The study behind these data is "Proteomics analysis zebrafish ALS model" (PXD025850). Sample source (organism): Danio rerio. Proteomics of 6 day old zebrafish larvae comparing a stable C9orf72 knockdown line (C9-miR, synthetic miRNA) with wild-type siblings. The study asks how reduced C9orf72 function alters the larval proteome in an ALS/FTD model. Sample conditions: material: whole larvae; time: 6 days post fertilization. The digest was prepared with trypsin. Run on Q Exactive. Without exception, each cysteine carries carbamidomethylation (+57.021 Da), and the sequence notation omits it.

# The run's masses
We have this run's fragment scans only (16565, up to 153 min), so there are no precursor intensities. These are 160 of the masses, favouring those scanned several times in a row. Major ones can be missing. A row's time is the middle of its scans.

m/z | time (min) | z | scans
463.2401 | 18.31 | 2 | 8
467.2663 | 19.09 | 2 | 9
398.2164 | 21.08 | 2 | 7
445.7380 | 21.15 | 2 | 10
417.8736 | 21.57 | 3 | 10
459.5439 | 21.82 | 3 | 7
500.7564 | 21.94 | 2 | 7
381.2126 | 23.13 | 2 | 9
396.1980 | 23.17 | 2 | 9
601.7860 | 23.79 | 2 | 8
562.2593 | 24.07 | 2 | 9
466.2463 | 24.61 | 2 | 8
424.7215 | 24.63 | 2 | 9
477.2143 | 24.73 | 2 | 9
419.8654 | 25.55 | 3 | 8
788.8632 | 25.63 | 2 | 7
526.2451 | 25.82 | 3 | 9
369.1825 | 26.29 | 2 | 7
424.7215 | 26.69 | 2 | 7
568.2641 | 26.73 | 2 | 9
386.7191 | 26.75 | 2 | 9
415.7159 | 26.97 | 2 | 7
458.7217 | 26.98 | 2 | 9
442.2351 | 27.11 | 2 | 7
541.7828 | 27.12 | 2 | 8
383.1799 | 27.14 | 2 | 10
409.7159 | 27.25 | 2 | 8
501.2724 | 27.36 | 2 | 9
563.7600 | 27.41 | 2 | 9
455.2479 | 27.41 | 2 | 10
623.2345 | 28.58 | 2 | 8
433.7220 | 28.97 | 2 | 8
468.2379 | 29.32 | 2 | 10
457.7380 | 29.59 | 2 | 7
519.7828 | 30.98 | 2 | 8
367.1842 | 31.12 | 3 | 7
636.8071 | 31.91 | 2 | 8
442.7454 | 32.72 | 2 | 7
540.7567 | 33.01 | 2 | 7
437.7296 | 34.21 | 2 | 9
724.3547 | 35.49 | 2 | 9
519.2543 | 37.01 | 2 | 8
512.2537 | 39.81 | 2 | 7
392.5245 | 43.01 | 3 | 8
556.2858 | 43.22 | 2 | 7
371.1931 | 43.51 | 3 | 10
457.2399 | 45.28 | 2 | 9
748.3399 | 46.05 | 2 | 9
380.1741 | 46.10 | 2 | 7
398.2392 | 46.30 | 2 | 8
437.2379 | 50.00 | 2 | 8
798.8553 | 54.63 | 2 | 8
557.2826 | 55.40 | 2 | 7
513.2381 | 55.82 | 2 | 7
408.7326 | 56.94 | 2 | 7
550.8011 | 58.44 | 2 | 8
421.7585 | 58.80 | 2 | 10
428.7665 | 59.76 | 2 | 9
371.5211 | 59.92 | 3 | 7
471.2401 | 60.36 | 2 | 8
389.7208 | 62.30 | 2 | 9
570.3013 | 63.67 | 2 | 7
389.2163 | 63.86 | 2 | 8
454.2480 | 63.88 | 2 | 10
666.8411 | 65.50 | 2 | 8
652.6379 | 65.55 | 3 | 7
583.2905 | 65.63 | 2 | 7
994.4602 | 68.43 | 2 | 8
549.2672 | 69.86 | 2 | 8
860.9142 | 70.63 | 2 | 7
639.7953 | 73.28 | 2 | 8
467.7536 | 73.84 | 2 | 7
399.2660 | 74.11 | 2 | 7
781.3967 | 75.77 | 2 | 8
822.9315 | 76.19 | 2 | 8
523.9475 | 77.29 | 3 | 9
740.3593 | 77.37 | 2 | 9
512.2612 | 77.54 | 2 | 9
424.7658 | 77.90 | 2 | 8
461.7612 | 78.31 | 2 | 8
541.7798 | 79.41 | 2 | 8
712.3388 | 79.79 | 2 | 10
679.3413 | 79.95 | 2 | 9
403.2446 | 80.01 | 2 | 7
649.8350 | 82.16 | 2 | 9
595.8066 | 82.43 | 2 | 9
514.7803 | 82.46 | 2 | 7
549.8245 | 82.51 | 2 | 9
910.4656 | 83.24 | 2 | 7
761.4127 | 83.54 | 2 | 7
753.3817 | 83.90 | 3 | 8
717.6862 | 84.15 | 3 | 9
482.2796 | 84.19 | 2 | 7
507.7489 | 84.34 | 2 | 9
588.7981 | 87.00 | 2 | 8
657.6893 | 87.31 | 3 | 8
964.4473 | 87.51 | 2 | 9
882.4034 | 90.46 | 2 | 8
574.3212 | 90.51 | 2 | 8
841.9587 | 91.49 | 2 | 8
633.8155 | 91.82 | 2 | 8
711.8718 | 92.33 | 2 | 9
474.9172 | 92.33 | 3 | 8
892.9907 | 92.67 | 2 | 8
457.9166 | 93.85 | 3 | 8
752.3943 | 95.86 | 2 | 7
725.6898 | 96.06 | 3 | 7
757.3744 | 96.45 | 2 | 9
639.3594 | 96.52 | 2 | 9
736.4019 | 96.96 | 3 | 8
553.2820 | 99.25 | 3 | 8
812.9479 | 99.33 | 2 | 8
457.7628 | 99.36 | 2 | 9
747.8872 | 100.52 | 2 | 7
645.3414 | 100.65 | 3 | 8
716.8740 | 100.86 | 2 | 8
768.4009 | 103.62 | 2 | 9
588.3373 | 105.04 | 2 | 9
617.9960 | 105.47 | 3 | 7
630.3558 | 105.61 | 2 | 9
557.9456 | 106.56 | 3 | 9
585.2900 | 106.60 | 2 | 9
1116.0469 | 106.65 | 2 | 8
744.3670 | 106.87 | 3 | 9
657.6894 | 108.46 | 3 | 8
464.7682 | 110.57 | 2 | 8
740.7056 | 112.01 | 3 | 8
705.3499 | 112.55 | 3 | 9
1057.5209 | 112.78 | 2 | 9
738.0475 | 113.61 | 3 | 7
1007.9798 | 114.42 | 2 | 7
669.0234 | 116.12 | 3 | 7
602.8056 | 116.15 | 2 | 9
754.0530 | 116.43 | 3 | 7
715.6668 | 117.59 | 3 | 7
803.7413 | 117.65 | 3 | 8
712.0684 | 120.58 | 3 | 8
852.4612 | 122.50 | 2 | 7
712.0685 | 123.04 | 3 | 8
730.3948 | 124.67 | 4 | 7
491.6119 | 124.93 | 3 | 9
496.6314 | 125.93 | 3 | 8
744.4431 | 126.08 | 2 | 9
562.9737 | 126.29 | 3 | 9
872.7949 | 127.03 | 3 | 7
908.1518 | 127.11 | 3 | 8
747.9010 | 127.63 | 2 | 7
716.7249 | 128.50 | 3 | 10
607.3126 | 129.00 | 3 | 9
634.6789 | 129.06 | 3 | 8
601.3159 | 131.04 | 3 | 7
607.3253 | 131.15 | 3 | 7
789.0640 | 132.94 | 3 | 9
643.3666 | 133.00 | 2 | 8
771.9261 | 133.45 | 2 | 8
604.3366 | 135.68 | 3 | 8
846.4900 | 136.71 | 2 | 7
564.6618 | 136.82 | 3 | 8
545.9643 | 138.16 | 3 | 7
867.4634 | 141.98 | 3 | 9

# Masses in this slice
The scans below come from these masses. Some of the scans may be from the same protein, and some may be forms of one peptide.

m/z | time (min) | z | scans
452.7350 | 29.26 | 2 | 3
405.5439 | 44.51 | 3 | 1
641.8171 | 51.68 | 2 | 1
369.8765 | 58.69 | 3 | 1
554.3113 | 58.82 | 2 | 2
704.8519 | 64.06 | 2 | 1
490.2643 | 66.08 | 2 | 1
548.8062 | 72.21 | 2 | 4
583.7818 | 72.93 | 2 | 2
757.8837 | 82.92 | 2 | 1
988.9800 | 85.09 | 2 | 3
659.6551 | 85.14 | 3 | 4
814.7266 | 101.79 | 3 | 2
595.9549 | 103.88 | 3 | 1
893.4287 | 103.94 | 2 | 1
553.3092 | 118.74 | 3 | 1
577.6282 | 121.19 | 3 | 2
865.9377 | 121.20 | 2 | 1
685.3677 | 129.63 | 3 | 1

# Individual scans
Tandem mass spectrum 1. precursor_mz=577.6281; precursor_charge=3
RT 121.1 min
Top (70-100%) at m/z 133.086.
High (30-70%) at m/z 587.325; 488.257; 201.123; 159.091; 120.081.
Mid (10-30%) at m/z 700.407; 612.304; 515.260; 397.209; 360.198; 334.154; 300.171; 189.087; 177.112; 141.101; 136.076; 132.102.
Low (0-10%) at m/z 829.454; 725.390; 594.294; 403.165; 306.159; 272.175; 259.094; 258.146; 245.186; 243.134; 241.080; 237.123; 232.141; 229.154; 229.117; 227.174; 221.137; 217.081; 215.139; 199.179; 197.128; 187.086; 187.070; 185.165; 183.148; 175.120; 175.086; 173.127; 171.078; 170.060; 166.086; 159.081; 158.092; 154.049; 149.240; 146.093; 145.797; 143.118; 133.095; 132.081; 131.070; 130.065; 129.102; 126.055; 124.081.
Candidate: SEWSGLLEELVQQGR
Estimated probability: 0.99
Fragment annotation:
| m/z | ion |
|---|---|
| 158.09 | y1-NH3 |
| 159.09 | imm. W |
| 175.12 | y1 |
| 189.09 | a2 |
| 217.08 | b2 |
| 232.14 | y2 |
| 258.15 | int SGL |
| 360.20 | y3 |
| 403.17 | b3 |
| 488.26 | y4 |
| 587.33 | y5 |
| 700.41 | y6 |
| 829.45 | y7 |

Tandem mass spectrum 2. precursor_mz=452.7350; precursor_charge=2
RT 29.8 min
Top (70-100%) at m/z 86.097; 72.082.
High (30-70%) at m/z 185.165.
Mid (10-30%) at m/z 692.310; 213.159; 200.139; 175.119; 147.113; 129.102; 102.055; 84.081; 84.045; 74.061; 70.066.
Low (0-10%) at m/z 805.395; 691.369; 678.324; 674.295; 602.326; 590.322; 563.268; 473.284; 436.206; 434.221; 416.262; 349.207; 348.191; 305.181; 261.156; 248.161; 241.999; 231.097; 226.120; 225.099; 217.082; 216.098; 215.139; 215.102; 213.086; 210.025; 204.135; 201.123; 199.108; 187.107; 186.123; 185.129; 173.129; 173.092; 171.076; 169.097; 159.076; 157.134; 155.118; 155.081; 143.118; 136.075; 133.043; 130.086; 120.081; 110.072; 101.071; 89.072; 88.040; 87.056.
Candidate: VLEEETGK
Estimated probability: 0.99
Fragment annotation:
| m/z | ion |
|---|---|
| 72.08 | imm. V |
| 74.06 | imm. T |
| 84.05 | imm. E-H2O |
| 84.08 | imm. K-NH3 |
| 86.10 | imm. L/I |
| 102.06 | imm. E |
| 129.10 | y1-H2O |
| 130.09 | y1-NH3 |
| 147.11 | y1 |
| 159.08 | int TG |
| 185.17 | a2 |
| 186.12 | y2-H2O |
| 187.11 | y2-NH3 |
| 204.14 | y2 |
| 213.09 | int ET-H2O |
| 213.16 | b2 |
| 231.10 | int ET |
| 305.18 | y3 |
| 434.22 | y4 |
| 563.27 | y5 |
| 674.30 | y6-H2O |
| 692.31 | y6 |
| 805.40 | y7 |

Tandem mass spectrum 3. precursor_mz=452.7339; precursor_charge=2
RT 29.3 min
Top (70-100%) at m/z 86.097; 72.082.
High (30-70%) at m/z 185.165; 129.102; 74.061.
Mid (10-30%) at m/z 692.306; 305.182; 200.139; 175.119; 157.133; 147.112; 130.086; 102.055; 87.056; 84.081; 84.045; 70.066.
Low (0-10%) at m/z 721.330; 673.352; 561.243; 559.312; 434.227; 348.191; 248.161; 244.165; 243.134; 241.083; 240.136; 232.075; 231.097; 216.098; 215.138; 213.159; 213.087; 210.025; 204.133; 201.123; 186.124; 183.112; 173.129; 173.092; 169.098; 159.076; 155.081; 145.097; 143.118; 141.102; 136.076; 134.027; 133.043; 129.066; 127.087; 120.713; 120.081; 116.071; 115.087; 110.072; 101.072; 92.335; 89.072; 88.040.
The same precursor as scan 2. Shared peaks include scan 2's b2, y1, y2, y3, y4 and y6.
Candidate: VLEEETGK
Estimated probability: 0.98
Fragment annotation:
| m/z | ion |
|---|---|
| 72.08 | imm. V |
| 74.06 | imm. T |
| 84.05 | imm. E-H2O |
| 84.08 | imm. K-NH3 |
| 86.10 | imm. L/I |
| 102.06 | imm. E |
| 129.10 | y1-H2O |
| 130.09 | y1-NH3 |
| 147.11 | y1 |
| 159.08 | int TG |
| 185.17 | a2 |
| 186.12 | y2-H2O |
| 204.13 | y2 |
| 213.09 | int ET-H2O |
| 213.16 | b2 |
| 215.14 | int LE-CO |
| 231.10 | int ET |
| 243.13 | int LE |
| 305.18 | y3 |
| 434.23 | y4 |
| 692.31 | y6 |

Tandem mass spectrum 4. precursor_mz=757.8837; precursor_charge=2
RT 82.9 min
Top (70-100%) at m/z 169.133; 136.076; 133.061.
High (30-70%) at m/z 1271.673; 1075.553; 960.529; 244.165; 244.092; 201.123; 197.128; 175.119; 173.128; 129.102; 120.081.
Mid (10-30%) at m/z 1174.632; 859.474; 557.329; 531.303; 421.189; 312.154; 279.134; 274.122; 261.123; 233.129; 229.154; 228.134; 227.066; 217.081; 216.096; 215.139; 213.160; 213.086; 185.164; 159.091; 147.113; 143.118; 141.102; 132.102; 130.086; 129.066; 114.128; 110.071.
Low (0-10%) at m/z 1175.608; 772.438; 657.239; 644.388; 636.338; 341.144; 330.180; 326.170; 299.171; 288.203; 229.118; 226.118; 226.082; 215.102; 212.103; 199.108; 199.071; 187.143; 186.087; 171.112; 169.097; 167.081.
Candidate: DQPVDTSQIGWIR
Estimated probability: 0.99
Fragment annotation:
| m/z | ion |
|---|---|
| 159.09 | imm. W |
| 175.12 | y1 |
| 216.10 | a2 |
| 226.08 | b2-H2O |
| 227.07 | b2-NH3 |
| 244.09 | b2 |
| 288.20 | y2 |
| 299.17 | int QIG |
| 312.15 | int PVD |
| 341.14 | b3 |
| 531.30 | y4 |
| 636.34 | y11++ |
| 644.39 | y5 |
| 772.44 | y6 |
| 859.47 | y7 |
| 960.53 | y8 |
| 1075.55 | y9 |
| 1174.63 | y10 |
| 1271.67 | y11 |

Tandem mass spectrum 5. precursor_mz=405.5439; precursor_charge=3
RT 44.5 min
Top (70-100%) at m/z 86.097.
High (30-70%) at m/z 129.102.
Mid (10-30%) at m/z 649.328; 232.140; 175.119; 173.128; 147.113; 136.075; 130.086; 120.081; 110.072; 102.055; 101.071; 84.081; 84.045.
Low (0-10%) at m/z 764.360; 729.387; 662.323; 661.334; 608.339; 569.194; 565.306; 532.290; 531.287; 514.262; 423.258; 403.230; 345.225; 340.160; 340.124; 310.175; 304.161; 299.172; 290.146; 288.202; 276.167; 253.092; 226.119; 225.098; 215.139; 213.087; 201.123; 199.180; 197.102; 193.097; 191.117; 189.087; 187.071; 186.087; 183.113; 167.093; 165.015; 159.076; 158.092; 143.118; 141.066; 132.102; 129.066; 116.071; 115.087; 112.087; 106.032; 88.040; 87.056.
Candidate: LLSHDPQNYK
Estimated probability: 0.90
Fragment annotation:
| m/z | ion |
|---|---|
| 84.05 | imm. Q-NH3 |
| 84.08 | imm. K-NH3 |
| 86.10 | imm. L/I |
| 87.06 | imm. N |
| 88.04 | imm. D |
| 101.07 | imm. Q |
| 110.07 | imm. H |
| 129.10 | y1-H2O |
| 130.09 | y1-NH3 |
| 136.08 | imm. Y |
| 147.11 | y1 |
| 199.18 | a2 |
| 310.18 | y2 |
| 340.12 | int SHD |
| 340.16 | int PQN |
| 649.33 | y5 |
| 764.36 | y6 |

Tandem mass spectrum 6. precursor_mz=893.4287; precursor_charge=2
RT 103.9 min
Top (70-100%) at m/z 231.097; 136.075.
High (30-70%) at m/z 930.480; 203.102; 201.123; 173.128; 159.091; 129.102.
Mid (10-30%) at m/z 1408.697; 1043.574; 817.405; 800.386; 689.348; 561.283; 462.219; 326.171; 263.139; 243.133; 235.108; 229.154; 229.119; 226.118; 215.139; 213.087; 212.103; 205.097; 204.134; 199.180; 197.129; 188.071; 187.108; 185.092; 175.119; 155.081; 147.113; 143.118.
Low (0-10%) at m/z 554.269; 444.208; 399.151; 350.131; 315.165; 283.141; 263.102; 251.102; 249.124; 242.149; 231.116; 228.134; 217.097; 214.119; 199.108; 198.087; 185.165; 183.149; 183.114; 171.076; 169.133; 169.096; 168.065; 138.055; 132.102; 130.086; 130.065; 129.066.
Candidate: TEFSDYILQQVEEGK
Estimated probability: 0.99
Fragment annotation:
| m/z | ion |
|---|---|
| 129.10 | y1-H2O |
| 130.09 | y1-NH3 |
| 136.08 | imm. Y |
| 147.11 | y1 |
| 187.11 | y2-NH3 |
| 201.12 | int VE-CO |
| 203.10 | a2 |
| 204.13 | y2 |
| 213.09 | b2-H2O |
| 217.10 | int FS-H2O |
| 228.13 | int QV |
| 229.12 | int VE |
| 231.10 | b2 |
| 235.11 | int FS |
| 242.15 | int LQ |
| 315.17 | y3-H2O |
| 350.13 | int FSD |
| 444.21 | y4-H2O |
| 462.22 | y4 |
| 561.28 | y5 |
| 689.35 | y6 |
| 800.39 | y7-NH3 |
| 817.41 | y7 |
| 930.48 | y8 |
| 1043.57 | y9 |
| 1408.70 | y12 |

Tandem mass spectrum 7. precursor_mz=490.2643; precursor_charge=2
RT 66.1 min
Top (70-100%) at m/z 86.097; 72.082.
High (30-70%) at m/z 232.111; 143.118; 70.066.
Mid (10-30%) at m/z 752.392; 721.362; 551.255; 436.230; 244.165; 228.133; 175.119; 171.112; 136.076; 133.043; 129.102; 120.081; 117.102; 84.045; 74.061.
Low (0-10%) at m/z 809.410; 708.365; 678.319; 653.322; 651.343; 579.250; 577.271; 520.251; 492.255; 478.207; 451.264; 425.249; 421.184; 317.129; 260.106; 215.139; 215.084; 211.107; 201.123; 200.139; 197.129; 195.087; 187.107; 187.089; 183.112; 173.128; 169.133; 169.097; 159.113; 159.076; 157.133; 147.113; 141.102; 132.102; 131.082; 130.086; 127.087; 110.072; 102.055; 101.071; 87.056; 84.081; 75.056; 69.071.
Candidate: VQVSDYIR
Estimated probability: 0.90
Fragment annotation:
| m/z | ion |
|---|---|
| 72.08 | imm. V |
| 84.05 | imm. Q-NH3 |
| 86.10 | imm. L/I |
| 101.07 | imm. Q |
| 136.08 | imm. Y |
| 175.12 | y1 |
| 200.14 | a2 |
| 211.11 | b2-NH3 |
| 228.13 | b2 |
| 451.26 | y3 |
| 653.32 | y5 |
| 752.39 | y6 |

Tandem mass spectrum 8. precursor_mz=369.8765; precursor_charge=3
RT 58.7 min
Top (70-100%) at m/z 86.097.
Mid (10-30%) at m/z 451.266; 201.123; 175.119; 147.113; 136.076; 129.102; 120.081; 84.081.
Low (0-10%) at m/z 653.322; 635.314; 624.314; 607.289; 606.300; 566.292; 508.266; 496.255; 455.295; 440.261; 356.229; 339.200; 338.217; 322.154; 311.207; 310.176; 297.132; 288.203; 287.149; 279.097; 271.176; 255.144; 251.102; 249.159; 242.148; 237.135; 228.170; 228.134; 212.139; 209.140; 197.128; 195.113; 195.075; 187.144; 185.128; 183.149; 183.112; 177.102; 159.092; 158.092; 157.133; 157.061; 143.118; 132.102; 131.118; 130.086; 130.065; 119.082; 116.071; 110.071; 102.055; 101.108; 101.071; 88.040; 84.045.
Relative to scan 7, the neutral mass is about 128.09 Da heavier. Recurring here: that scan's y1, y3 and y5. Moved by the same mass: scan 7's b2 to 356.23 (b3 here).
Candidate: KVQVSDYIR
Estimated probability: 0.99
Fragment annotation:
| m/z | ion |
|---|---|
| 84.05 | imm. Q-NH3 |
| 84.08 | imm. K-NH3 |
| 86.10 | imm. L/I |
| 88.04 | imm. D |
| 101.07 | imm. Q |
| 101.11 | a1 |
| 136.08 | imm. Y |
| 158.09 | y1-NH3 |
| 175.12 | y1 |
| 228.13 | int VQ |
| 228.17 | b2 |
| 251.10 | int DY-CO |
| 271.18 | y2-NH3 |
| 279.10 | int DY |
| 288.20 | y2 |
| 338.22 | b3-H2O |
| 339.20 | b3-NH3 |
| 356.23 | b3 |
| 451.27 | y3 |
| 455.30 | b4 |
| 566.29 | y4 |
| 635.31 | y5-H2O |
| 653.32 | y5 |

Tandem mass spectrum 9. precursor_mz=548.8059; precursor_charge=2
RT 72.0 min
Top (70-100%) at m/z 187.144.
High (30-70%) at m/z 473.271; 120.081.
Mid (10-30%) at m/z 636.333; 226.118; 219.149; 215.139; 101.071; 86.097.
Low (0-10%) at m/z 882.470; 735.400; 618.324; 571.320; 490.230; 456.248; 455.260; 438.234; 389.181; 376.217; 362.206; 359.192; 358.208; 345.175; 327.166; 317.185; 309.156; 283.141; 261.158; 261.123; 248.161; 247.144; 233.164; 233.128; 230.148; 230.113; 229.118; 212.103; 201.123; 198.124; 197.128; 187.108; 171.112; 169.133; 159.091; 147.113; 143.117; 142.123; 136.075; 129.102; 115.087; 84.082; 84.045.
Candidate: TLFVYPQTK
Estimated probability: 0.99
Fragment annotation:
| m/z | ion |
|---|---|
| 84.05 | imm. Q-NH3 |
| 84.08 | imm. K-NH3 |
| 86.10 | imm. L/I |
| 101.07 | imm. Q |
| 120.08 | imm. F |
| 129.10 | y1-H2O |
| 136.08 | imm. Y |
| 147.11 | y1 |
| 187.14 | a2 |
| 197.13 | b2-H2O |
| 198.12 | int PQ-CO |
| 212.10 | int QT-H2O |
| 215.14 | b2 |
| 219.15 | int FV-CO |
| 226.12 | int PQ |
| 230.11 | int QT |
| 230.15 | y2-H2O |
| 233.13 | int YP-CO |
| 233.16 | int LF-CO |
| 247.14 | int FV |
| 248.16 | y2 |
| 261.12 | int YP |
| 261.16 | int LF |
| 309.16 | int PQT-H2O |
| 327.17 | int PQT |
| 358.21 | y3-H2O |
| 359.19 | y3-NH3 |
| 362.21 | b3 |
| 376.22 | y3 |
| 389.18 | int YPQ |
| 455.26 | y4-H2O |
| 456.25 | y4-NH3 |
| 473.27 | y4 |
| 490.23 | int YPQT |
| 618.32 | y5-H2O |
| 636.33 | y5 |
| 735.40 | y6 |
| 882.47 | y7 |

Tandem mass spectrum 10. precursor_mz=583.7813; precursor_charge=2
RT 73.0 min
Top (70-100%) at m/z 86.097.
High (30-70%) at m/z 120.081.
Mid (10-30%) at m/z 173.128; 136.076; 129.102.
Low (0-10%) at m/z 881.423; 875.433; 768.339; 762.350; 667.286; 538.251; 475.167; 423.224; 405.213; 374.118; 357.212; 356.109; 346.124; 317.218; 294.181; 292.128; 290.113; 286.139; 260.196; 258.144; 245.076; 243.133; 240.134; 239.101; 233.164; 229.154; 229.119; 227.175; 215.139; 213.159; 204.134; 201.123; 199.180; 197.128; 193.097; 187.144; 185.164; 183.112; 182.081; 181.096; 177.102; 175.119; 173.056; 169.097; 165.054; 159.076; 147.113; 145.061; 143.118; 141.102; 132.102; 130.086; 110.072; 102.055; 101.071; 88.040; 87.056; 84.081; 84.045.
Candidate: DGIITEDEFK
Estimated probability: 0.98
Fragment annotation:
| m/z | ion |
|---|---|
| 84.05 | imm. E-H2O |
| 84.08 | imm. K-NH3 |
| 86.10 | imm. L/I |
| 88.04 | a1 |
| 102.06 | imm. E |
| 120.08 | imm. F |
| 129.10 | y1-H2O |
| 130.09 | y1-NH3 |
| 145.06 | a2 |
| 147.11 | y1 |
| 173.06 | b2 |
| 187.14 | int IT-CO |
| 197.13 | int IT-H2O |
| 199.18 | int II-CO |
| 215.14 | int IT |
| 227.18 | int II |
| 245.08 | int ED |
| 258.14 | a3 |
| 286.14 | b3 |
| 294.18 | y2 |
| 346.12 | int TED |
| 356.11 | int EDE-H2O |
| 374.12 | int EDE |
| 405.21 | y3-H2O |
| 423.22 | y3 |
| 475.17 | int TEDE |
| 538.25 | y4 |
| 667.29 | y5 |
| 768.34 | y6 |
| 881.42 | y7 |

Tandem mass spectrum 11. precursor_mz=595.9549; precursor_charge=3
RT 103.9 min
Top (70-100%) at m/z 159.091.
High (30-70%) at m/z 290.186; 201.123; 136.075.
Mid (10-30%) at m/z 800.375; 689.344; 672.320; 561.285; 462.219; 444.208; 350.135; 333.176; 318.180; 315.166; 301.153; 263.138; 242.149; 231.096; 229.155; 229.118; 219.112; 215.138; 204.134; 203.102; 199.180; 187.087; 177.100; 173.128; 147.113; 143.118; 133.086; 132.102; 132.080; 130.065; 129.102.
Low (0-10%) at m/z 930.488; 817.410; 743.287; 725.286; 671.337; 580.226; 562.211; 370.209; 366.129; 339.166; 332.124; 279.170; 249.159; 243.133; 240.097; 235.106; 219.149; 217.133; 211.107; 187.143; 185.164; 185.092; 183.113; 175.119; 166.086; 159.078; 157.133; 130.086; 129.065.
Same neutral mass as scan 6, in a different charge state and at about the same time. Recurring here: scan 6's b2, y1, y2, y4, y5, y6, y7 and y8.
Candidate: TEFSDYILQQVEEGK
Estimated probability: 0.99
Fragment annotation:
| m/z | ion |
|---|---|
| 129.10 | y1-H2O |
| 130.09 | y1-NH3 |
| 136.08 | imm. Y |
| 147.11 | y1 |
| 203.10 | a2 |
| 204.13 | y2 |
| 231.10 | b2 |
| 315.17 | y3-H2O |
| 332.12 | int FSD-H2O |
| 333.18 | y3 |
| 350.14 | int FSD |
| 366.13 | int SDY |
| 370.21 | int LQQ |
| 444.21 | y4-H2O |
| 462.22 | y4 |
| 561.29 | y5 |
| 562.21 | b5-H2O |
| 580.23 | b5 |
| 671.34 | y6-H2O |
| 672.32 | y6-NH3 |
| 689.34 | y6 |
| 743.29 | b6 |
| 800.38 | y7-NH3 |
| 817.41 | y7 |
| 930.49 | y8 |

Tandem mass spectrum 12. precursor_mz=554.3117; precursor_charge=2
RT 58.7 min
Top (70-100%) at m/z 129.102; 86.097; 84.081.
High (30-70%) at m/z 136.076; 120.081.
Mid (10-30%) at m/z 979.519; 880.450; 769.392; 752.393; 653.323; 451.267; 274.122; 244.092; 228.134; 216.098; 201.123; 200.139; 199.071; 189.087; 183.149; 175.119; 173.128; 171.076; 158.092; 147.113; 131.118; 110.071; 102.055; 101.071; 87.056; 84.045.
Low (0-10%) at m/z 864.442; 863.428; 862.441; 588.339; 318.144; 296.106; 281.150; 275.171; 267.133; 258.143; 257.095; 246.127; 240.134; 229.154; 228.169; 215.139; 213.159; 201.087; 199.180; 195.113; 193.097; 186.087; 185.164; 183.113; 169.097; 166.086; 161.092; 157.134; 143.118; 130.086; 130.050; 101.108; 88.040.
Same neutral mass as scan 8, at another charge and at about the same time. Recurring here: that scan's b2, y1, y3 and y5.
Candidate: KVQVSDYIR
Estimated probability: 0.99
Fragment annotation:
| m/z | ion |
|---|---|
| 84.05 | imm. Q-NH3 |
| 84.08 | imm. K-NH3 |
| 86.10 | imm. L/I |
| 88.04 | imm. D |
| 101.07 | imm. Q |
| 101.11 | a1 |
| 136.08 | imm. Y |
| 158.09 | y1-NH3 |
| 175.12 | y1 |
| 228.17 | b2 |
| 451.27 | y3 |
| 653.32 | y5 |
| 752.39 | y6 |
| 862.44 | y7-H2O |
| 863.43 | y7-NH3 |
| 880.45 | y7 |
| 979.52 | y8 |

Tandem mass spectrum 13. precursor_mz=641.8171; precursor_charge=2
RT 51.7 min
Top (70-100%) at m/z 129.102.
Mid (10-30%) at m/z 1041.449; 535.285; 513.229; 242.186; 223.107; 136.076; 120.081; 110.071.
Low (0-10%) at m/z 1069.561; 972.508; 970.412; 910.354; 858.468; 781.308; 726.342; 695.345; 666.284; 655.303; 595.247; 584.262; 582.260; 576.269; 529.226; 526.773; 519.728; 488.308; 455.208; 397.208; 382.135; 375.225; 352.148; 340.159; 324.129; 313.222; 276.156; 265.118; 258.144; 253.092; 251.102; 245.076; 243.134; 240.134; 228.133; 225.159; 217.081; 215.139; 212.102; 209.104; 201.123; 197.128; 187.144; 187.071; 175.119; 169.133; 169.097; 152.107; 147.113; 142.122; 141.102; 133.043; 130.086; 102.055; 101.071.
Candidate: LKADEAAAHDEL
Estimated probability: 0.99
Fragment annotation:
| m/z | ion |
|---|---|
| 102.06 | imm. E |
| 110.07 | imm. H |
| 225.16 | b2-NH3 |
| 242.19 | b2 |
| 243.13 | y2-H2O |
| 313.22 | b3 |
| 513.23 | y4 |
| 576.27 | b11++ |
| 584.26 | y5 |
| 655.30 | y6 |
| 726.34 | y7 |
| 970.41 | y9 |
| 1041.45 | y10 |
Probably co-isolated: LTPNQNQLVEK, charge 2, m/z 642.35; its peaks: y1 147.11, b2 215.14, y2 276.16, y3 375.23, y4 488.31, y7 858.47, y8 972.51, y9 1069.56

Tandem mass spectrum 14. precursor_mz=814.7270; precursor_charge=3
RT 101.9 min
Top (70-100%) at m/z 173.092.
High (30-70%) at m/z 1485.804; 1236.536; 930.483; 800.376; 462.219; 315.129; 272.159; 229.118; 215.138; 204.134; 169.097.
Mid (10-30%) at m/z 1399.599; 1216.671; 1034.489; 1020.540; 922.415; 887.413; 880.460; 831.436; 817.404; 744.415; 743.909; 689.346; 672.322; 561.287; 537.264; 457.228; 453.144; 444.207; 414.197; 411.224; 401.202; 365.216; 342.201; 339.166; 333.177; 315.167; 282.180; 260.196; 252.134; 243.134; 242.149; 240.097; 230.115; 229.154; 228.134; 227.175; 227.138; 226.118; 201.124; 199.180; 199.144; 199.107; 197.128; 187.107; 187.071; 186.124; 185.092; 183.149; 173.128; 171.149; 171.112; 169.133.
Compared with scan 11, the neutral mass is about 656.32 Da heavier. Shared peaks include that scan's y2, y3, y4, y5, y6, y7 and y8. Shifted by that mass: that scan's b2 to 887.41 (b8 here), b5 to 1236.54 (b11 here), b6 to 1399.60 (b12 here).
Candidate: DAQVDKTEFSDYILQQVEEGK
Estimated probability: 0.99
Fragment annotation:
| m/z | ion |
|---|---|
| 186.12 | y2-H2O |
| 187.07 | b2 |
| 187.11 | y2-NH3 |
| 204.13 | y2 |
| 315.13 | b3 |
| 315.17 | y3-H2O |
| 333.18 | y3 |
| 414.20 | b4 |
| 444.21 | b8++ |
| 462.22 | y4 |
| 561.29 | y5 |
| 672.32 | y6-NH3 |
| 689.35 | y6 |
| 800.38 | y7-NH3 |
| 817.40 | y7 |
| 887.41 | b8 |
| 930.48 | y8 |
| 1236.54 | b11 |
| 1399.60 | b12 |
Probably co-isolated: TAVEPALEGSPTAGSLKDVVEELK, charge 3, m/z 814.10; its peaks: b2 173.09, y2 260.20, b3 272.16, b4 401.20, y11 1216.67, y14 1485.80

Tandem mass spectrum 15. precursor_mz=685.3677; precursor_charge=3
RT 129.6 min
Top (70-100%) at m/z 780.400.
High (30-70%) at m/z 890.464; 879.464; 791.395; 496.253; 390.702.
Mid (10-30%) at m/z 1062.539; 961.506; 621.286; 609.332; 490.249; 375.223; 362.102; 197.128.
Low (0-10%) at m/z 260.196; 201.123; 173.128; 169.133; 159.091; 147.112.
Candidate: HGTTVINGVLTAVGLMDDLK
Estimated probability: 0.99
Fragment annotation:
| m/z | ion |
|---|---|
| 147.11 | y1 |
| 173.13 | int TV-CO |
| 201.12 | int TV |
| 260.20 | y2 |
| 362.10 | int MDD |
| 375.22 | y3 |
| 390.70 | b8++ |
| 490.25 | y4 |
| 496.25 | b5 |
| 609.33 | b6 |
| 621.29 | y5 |
| 780.40 | b8 |
| 791.40 | y7 |
| 879.46 | b9 |
| 890.46 | y8 |
| 961.51 | y9 |
| 1062.54 | y10 |

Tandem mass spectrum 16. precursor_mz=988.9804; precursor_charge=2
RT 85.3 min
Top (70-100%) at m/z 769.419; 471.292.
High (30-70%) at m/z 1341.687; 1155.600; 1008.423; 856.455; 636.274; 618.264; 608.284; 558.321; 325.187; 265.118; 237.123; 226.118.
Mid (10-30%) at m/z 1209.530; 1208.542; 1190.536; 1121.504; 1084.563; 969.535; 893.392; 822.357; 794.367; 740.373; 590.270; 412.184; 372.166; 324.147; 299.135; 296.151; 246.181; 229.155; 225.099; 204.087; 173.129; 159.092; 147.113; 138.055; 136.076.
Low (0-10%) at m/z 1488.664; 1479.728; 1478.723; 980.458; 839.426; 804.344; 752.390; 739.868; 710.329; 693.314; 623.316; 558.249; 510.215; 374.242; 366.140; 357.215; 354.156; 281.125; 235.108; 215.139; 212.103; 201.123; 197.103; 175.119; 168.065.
Candidate: TYFSHWADLSPNSPQVK
Estimated probability: 0.99
Fragment annotation:
| m/z | ion |
|---|---|
| 136.08 | imm. Y |
| 147.11 | y1 |
| 159.09 | imm. W |
| 173.13 | int LS-CO |
| 197.10 | int SH-CO |
| 201.12 | int LS |
| 212.10 | int PN |
| 225.10 | int SH |
| 226.12 | int PQ |
| 229.16 | y2-NH3 |
| 235.11 | int FS |
| 237.12 | a2 |
| 246.18 | y2 |
| 265.12 | b2 |
| 281.13 | int SPN-H2O |
| 296.15 | int HW-CO |
| 299.14 | int SPN |
| 324.15 | int HW |
| 325.19 | int PQV |
| 354.16 | int FSH-H2O |
| 357.22 | y3-NH3 |
| 372.17 | int FSH |
| 374.24 | y3 |
| 412.18 | b3 |
| 471.29 | y4 |
| 558.25 | int FSHW |
| 558.32 | y5 |
| 608.28 | a5 |
| 618.26 | b5-H2O |
| 623.32 | int PNSPQV |
| 636.27 | b5 |
| 710.33 | b12++ |
| 739.87 | y13++ |
| 752.39 | y7-NH3 |
| 769.42 | y7 |
| 794.37 | a6 |
| 804.34 | b6-H2O |
| 822.36 | b6 |
| 839.43 | y8-NH3 |
| 856.46 | y8 |
| 893.39 | b7 |
| 969.54 | y9 |
| 980.46 | prec-NH3++ |
| 1008.42 | b8 |
| 1084.56 | y10 |
| 1121.50 | b9 |
| 1155.60 | y11 |
| 1190.54 | b10-H2O |
| 1208.54 | b10 |
| 1341.69 | y12 |
| 1478.72 | y13 |
| 1479.73 | y13 iso1 |
| 1488.66 | b13-H2O |

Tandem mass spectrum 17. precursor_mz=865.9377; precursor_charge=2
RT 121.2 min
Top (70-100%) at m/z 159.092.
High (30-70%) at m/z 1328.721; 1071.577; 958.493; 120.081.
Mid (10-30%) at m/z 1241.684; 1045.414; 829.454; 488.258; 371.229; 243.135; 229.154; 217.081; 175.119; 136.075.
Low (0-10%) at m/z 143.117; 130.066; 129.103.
The same neutral mass as scan 1, at another charge and at about the same time. Shared peaks include that scan's b2, y1, y4 and y7.
Candidate: SEWSGLLEELVQQGR
Estimated probability: 0.99
Fragment annotation:
| m/z | ion |
|---|---|
| 159.09 | imm. W |
| 175.12 | y1 |
| 217.08 | b2 |
| 243.14 | int LE |
| 371.23 | int SGLL |
| 488.26 | y4 |
| 829.45 | y7 |
| 958.49 | y8 |
| 1071.58 | y9 |
| 1241.68 | y11 |
| 1328.72 | y12 |

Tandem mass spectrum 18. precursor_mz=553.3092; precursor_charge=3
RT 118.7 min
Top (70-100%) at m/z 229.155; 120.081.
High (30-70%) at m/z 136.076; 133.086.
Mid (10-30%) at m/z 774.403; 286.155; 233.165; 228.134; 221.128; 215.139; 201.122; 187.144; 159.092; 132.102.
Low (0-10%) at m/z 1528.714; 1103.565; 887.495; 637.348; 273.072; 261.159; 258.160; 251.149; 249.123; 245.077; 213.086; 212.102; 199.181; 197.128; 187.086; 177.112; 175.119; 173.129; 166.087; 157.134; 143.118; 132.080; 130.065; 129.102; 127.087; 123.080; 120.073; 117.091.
Candidate: GGLLTLSELHAFMLR
Estimated probability: 0.90
Fragment annotation:
| m/z | ion |
|---|---|
| 120.08 | imm. F |
| 175.12 | y1 |
| 228.13 | b3 |
| 637.35 | y5 |
| 774.40 | y6 |
| 887.50 | y7 |
| 1103.57 | y9 |

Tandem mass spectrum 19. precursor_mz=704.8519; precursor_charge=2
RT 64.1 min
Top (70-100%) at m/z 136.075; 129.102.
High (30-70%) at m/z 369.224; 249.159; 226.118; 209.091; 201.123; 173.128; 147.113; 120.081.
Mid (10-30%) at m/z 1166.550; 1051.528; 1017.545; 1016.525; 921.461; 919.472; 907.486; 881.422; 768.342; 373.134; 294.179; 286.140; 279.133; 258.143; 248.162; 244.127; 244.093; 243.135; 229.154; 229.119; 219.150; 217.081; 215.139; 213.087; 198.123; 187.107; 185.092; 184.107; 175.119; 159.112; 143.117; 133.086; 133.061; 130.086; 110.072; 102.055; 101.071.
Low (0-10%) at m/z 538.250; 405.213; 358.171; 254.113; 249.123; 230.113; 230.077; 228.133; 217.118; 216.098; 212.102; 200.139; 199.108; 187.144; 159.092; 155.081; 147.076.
Against scan 10, the neutral mass is about 242.14 Da heavier. Recurring here: that scan's y1, y2, y4, y6 and y7.
Candidate: NKDGIITEDEFK
Estimated probability: 0.99
Fragment annotation:
| m/z | ion |
|---|---|
| 102.06 | imm. E |
| 120.08 | imm. F |
| 129.10 | y1-H2O |
| 130.09 | y1-NH3 |
| 147.11 | y1 |
| 226.12 | b2-NH3 |
| 286.14 | int DGI |
| 294.18 | y2 |
| 358.17 | b3 |
| 405.21 | y3-H2O |
| 538.25 | y4 |
| 768.34 | y6 |
| 881.42 | y7 |
| 1051.53 | y9 |
| 1166.55 | y10 |

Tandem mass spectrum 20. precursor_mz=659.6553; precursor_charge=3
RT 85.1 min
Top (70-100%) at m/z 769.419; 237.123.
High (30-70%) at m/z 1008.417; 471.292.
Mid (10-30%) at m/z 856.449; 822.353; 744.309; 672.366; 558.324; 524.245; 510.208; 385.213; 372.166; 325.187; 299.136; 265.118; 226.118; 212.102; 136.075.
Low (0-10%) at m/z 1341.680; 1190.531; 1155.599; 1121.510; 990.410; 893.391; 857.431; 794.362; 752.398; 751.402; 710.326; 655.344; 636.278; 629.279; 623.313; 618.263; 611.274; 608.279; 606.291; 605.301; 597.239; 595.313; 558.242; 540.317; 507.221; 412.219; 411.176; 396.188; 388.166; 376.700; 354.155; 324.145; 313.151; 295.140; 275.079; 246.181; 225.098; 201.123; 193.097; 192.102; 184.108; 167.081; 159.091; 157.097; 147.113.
The same neutral mass as scan 16, in a different charge state and at about the same time. The peaks in common include that scan's y1, y2, y4, y5, y7, y8, y11 and y12.
Candidate: TYFSHWADLSPNSPQVK
Estimated probability: 0.99
Fragment annotation:
| m/z | ion |
|---|---|
| 136.08 | imm. Y |
| 147.11 | y1 |
| 159.09 | imm. W |
| 184.11 | int PN-CO |
| 201.12 | int LS |
| 212.10 | int PN |
| 225.10 | int SH |
| 226.12 | int PQ |
| 237.12 | a2 |
| 246.18 | y2 |
| 265.12 | b2 |
| 295.14 | int SPQ-H2O |
| 299.14 | int SPN |
| 313.15 | int SPQ |
| 324.15 | int HW |
| 325.19 | int PQV |
| 354.16 | int FSH-H2O |
| 372.17 | int FSH |
| 376.70 | y7-NH3++ |
| 385.21 | y7++ |
| 396.19 | int PNSP |
| 411.18 | int SHW |
| 412.22 | int LSPN |
| 471.29 | y4 |
| 510.21 | int HWAD |
| 524.25 | int PNSPQ |
| 540.32 | y5-H2O |
| 558.24 | int FSHW |
| 558.32 | y5 |
| 608.28 | a5 |
| 618.26 | b5-H2O |
| 623.31 | int PNSPQV |
| 636.28 | b5 |
| 655.34 | y6-NH3 |
| 672.37 | y6 |
| 751.40 | y7-H2O |
| 752.40 | y7-NH3 |
| 769.42 | y7 |
| 794.36 | a6 |
| 822.35 | b6 |
| 856.45 | y8 |
| 893.39 | b7 |
| 990.41 | b8-H2O |
| 1008.42 | b8 |
| 1121.51 | b9 |
| 1155.60 | y11 |
| 1190.53 | b10-H2O |
| 1341.68 | y12 |

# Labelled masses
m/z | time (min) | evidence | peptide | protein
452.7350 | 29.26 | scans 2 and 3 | VLEEETGK | oplah
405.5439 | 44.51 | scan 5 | LLSHDPQNYK | oplah
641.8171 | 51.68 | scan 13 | LKADEAAAHDEL | fkbp9
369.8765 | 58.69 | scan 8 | KVQVSDYIR | fkbp9
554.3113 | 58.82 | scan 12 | KVQVSDYIR | fkbp9
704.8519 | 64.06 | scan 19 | NKDGIITEDEFK | fkbp9
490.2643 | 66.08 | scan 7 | VQVSDYIR | fkbp9
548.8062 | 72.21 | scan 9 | TLFVYPQTK | hbae3
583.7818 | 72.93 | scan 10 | DGIITEDEFK | fkbp9
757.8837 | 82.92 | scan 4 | DQPVDTSQIGWIR | oplah
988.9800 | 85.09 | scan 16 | TYFSHWADLSPNSPQVK | hbae3
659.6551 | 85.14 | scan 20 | TYFSHWADLSPNSPQVK | hbae3
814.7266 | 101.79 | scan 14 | DAQVDKTEFSDYILQQVEEGK | fkbp9
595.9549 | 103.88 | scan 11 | TEFSDYILQQVEEGK | fkbp9
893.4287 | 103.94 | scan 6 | TEFSDYILQQVEEGK | fkbp9
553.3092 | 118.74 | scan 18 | GGLLTLSELHAFMLR | hbae3
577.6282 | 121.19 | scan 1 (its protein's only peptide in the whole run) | SEWSGLLEELVQQGR | pfklb (rests on one peptide)
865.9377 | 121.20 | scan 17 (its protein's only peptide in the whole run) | SEWSGLLEELVQQGR | pfklb (rests on one peptide)
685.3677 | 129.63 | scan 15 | HGTTVINGVLTAVGLMDDLK | hbae3

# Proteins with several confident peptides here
- Scans 2, 3, 4 and 5: 3 peptides of 5-oxoprolinase (oplah, E7F6Z6). These scans cover residues 35-44, 54-61 and 66-78 of its 1291 residues.
- Scans 6, 7, 8, 10, 11, 12, 13, 14 and 19: 7 peptides of peptidylprolyl isomerase (fkbp9, Q6DBZ1). These scans cover residues 155-163, 498-518 and 541-564 of its 564 residues.
- Scans 9, 15, 16, 18 and 20: 4 peptides of Hbae3 protein (hbae3, Q7ZYZ4). These scans cover residues 33-58 and 60-94 of its 143 residues.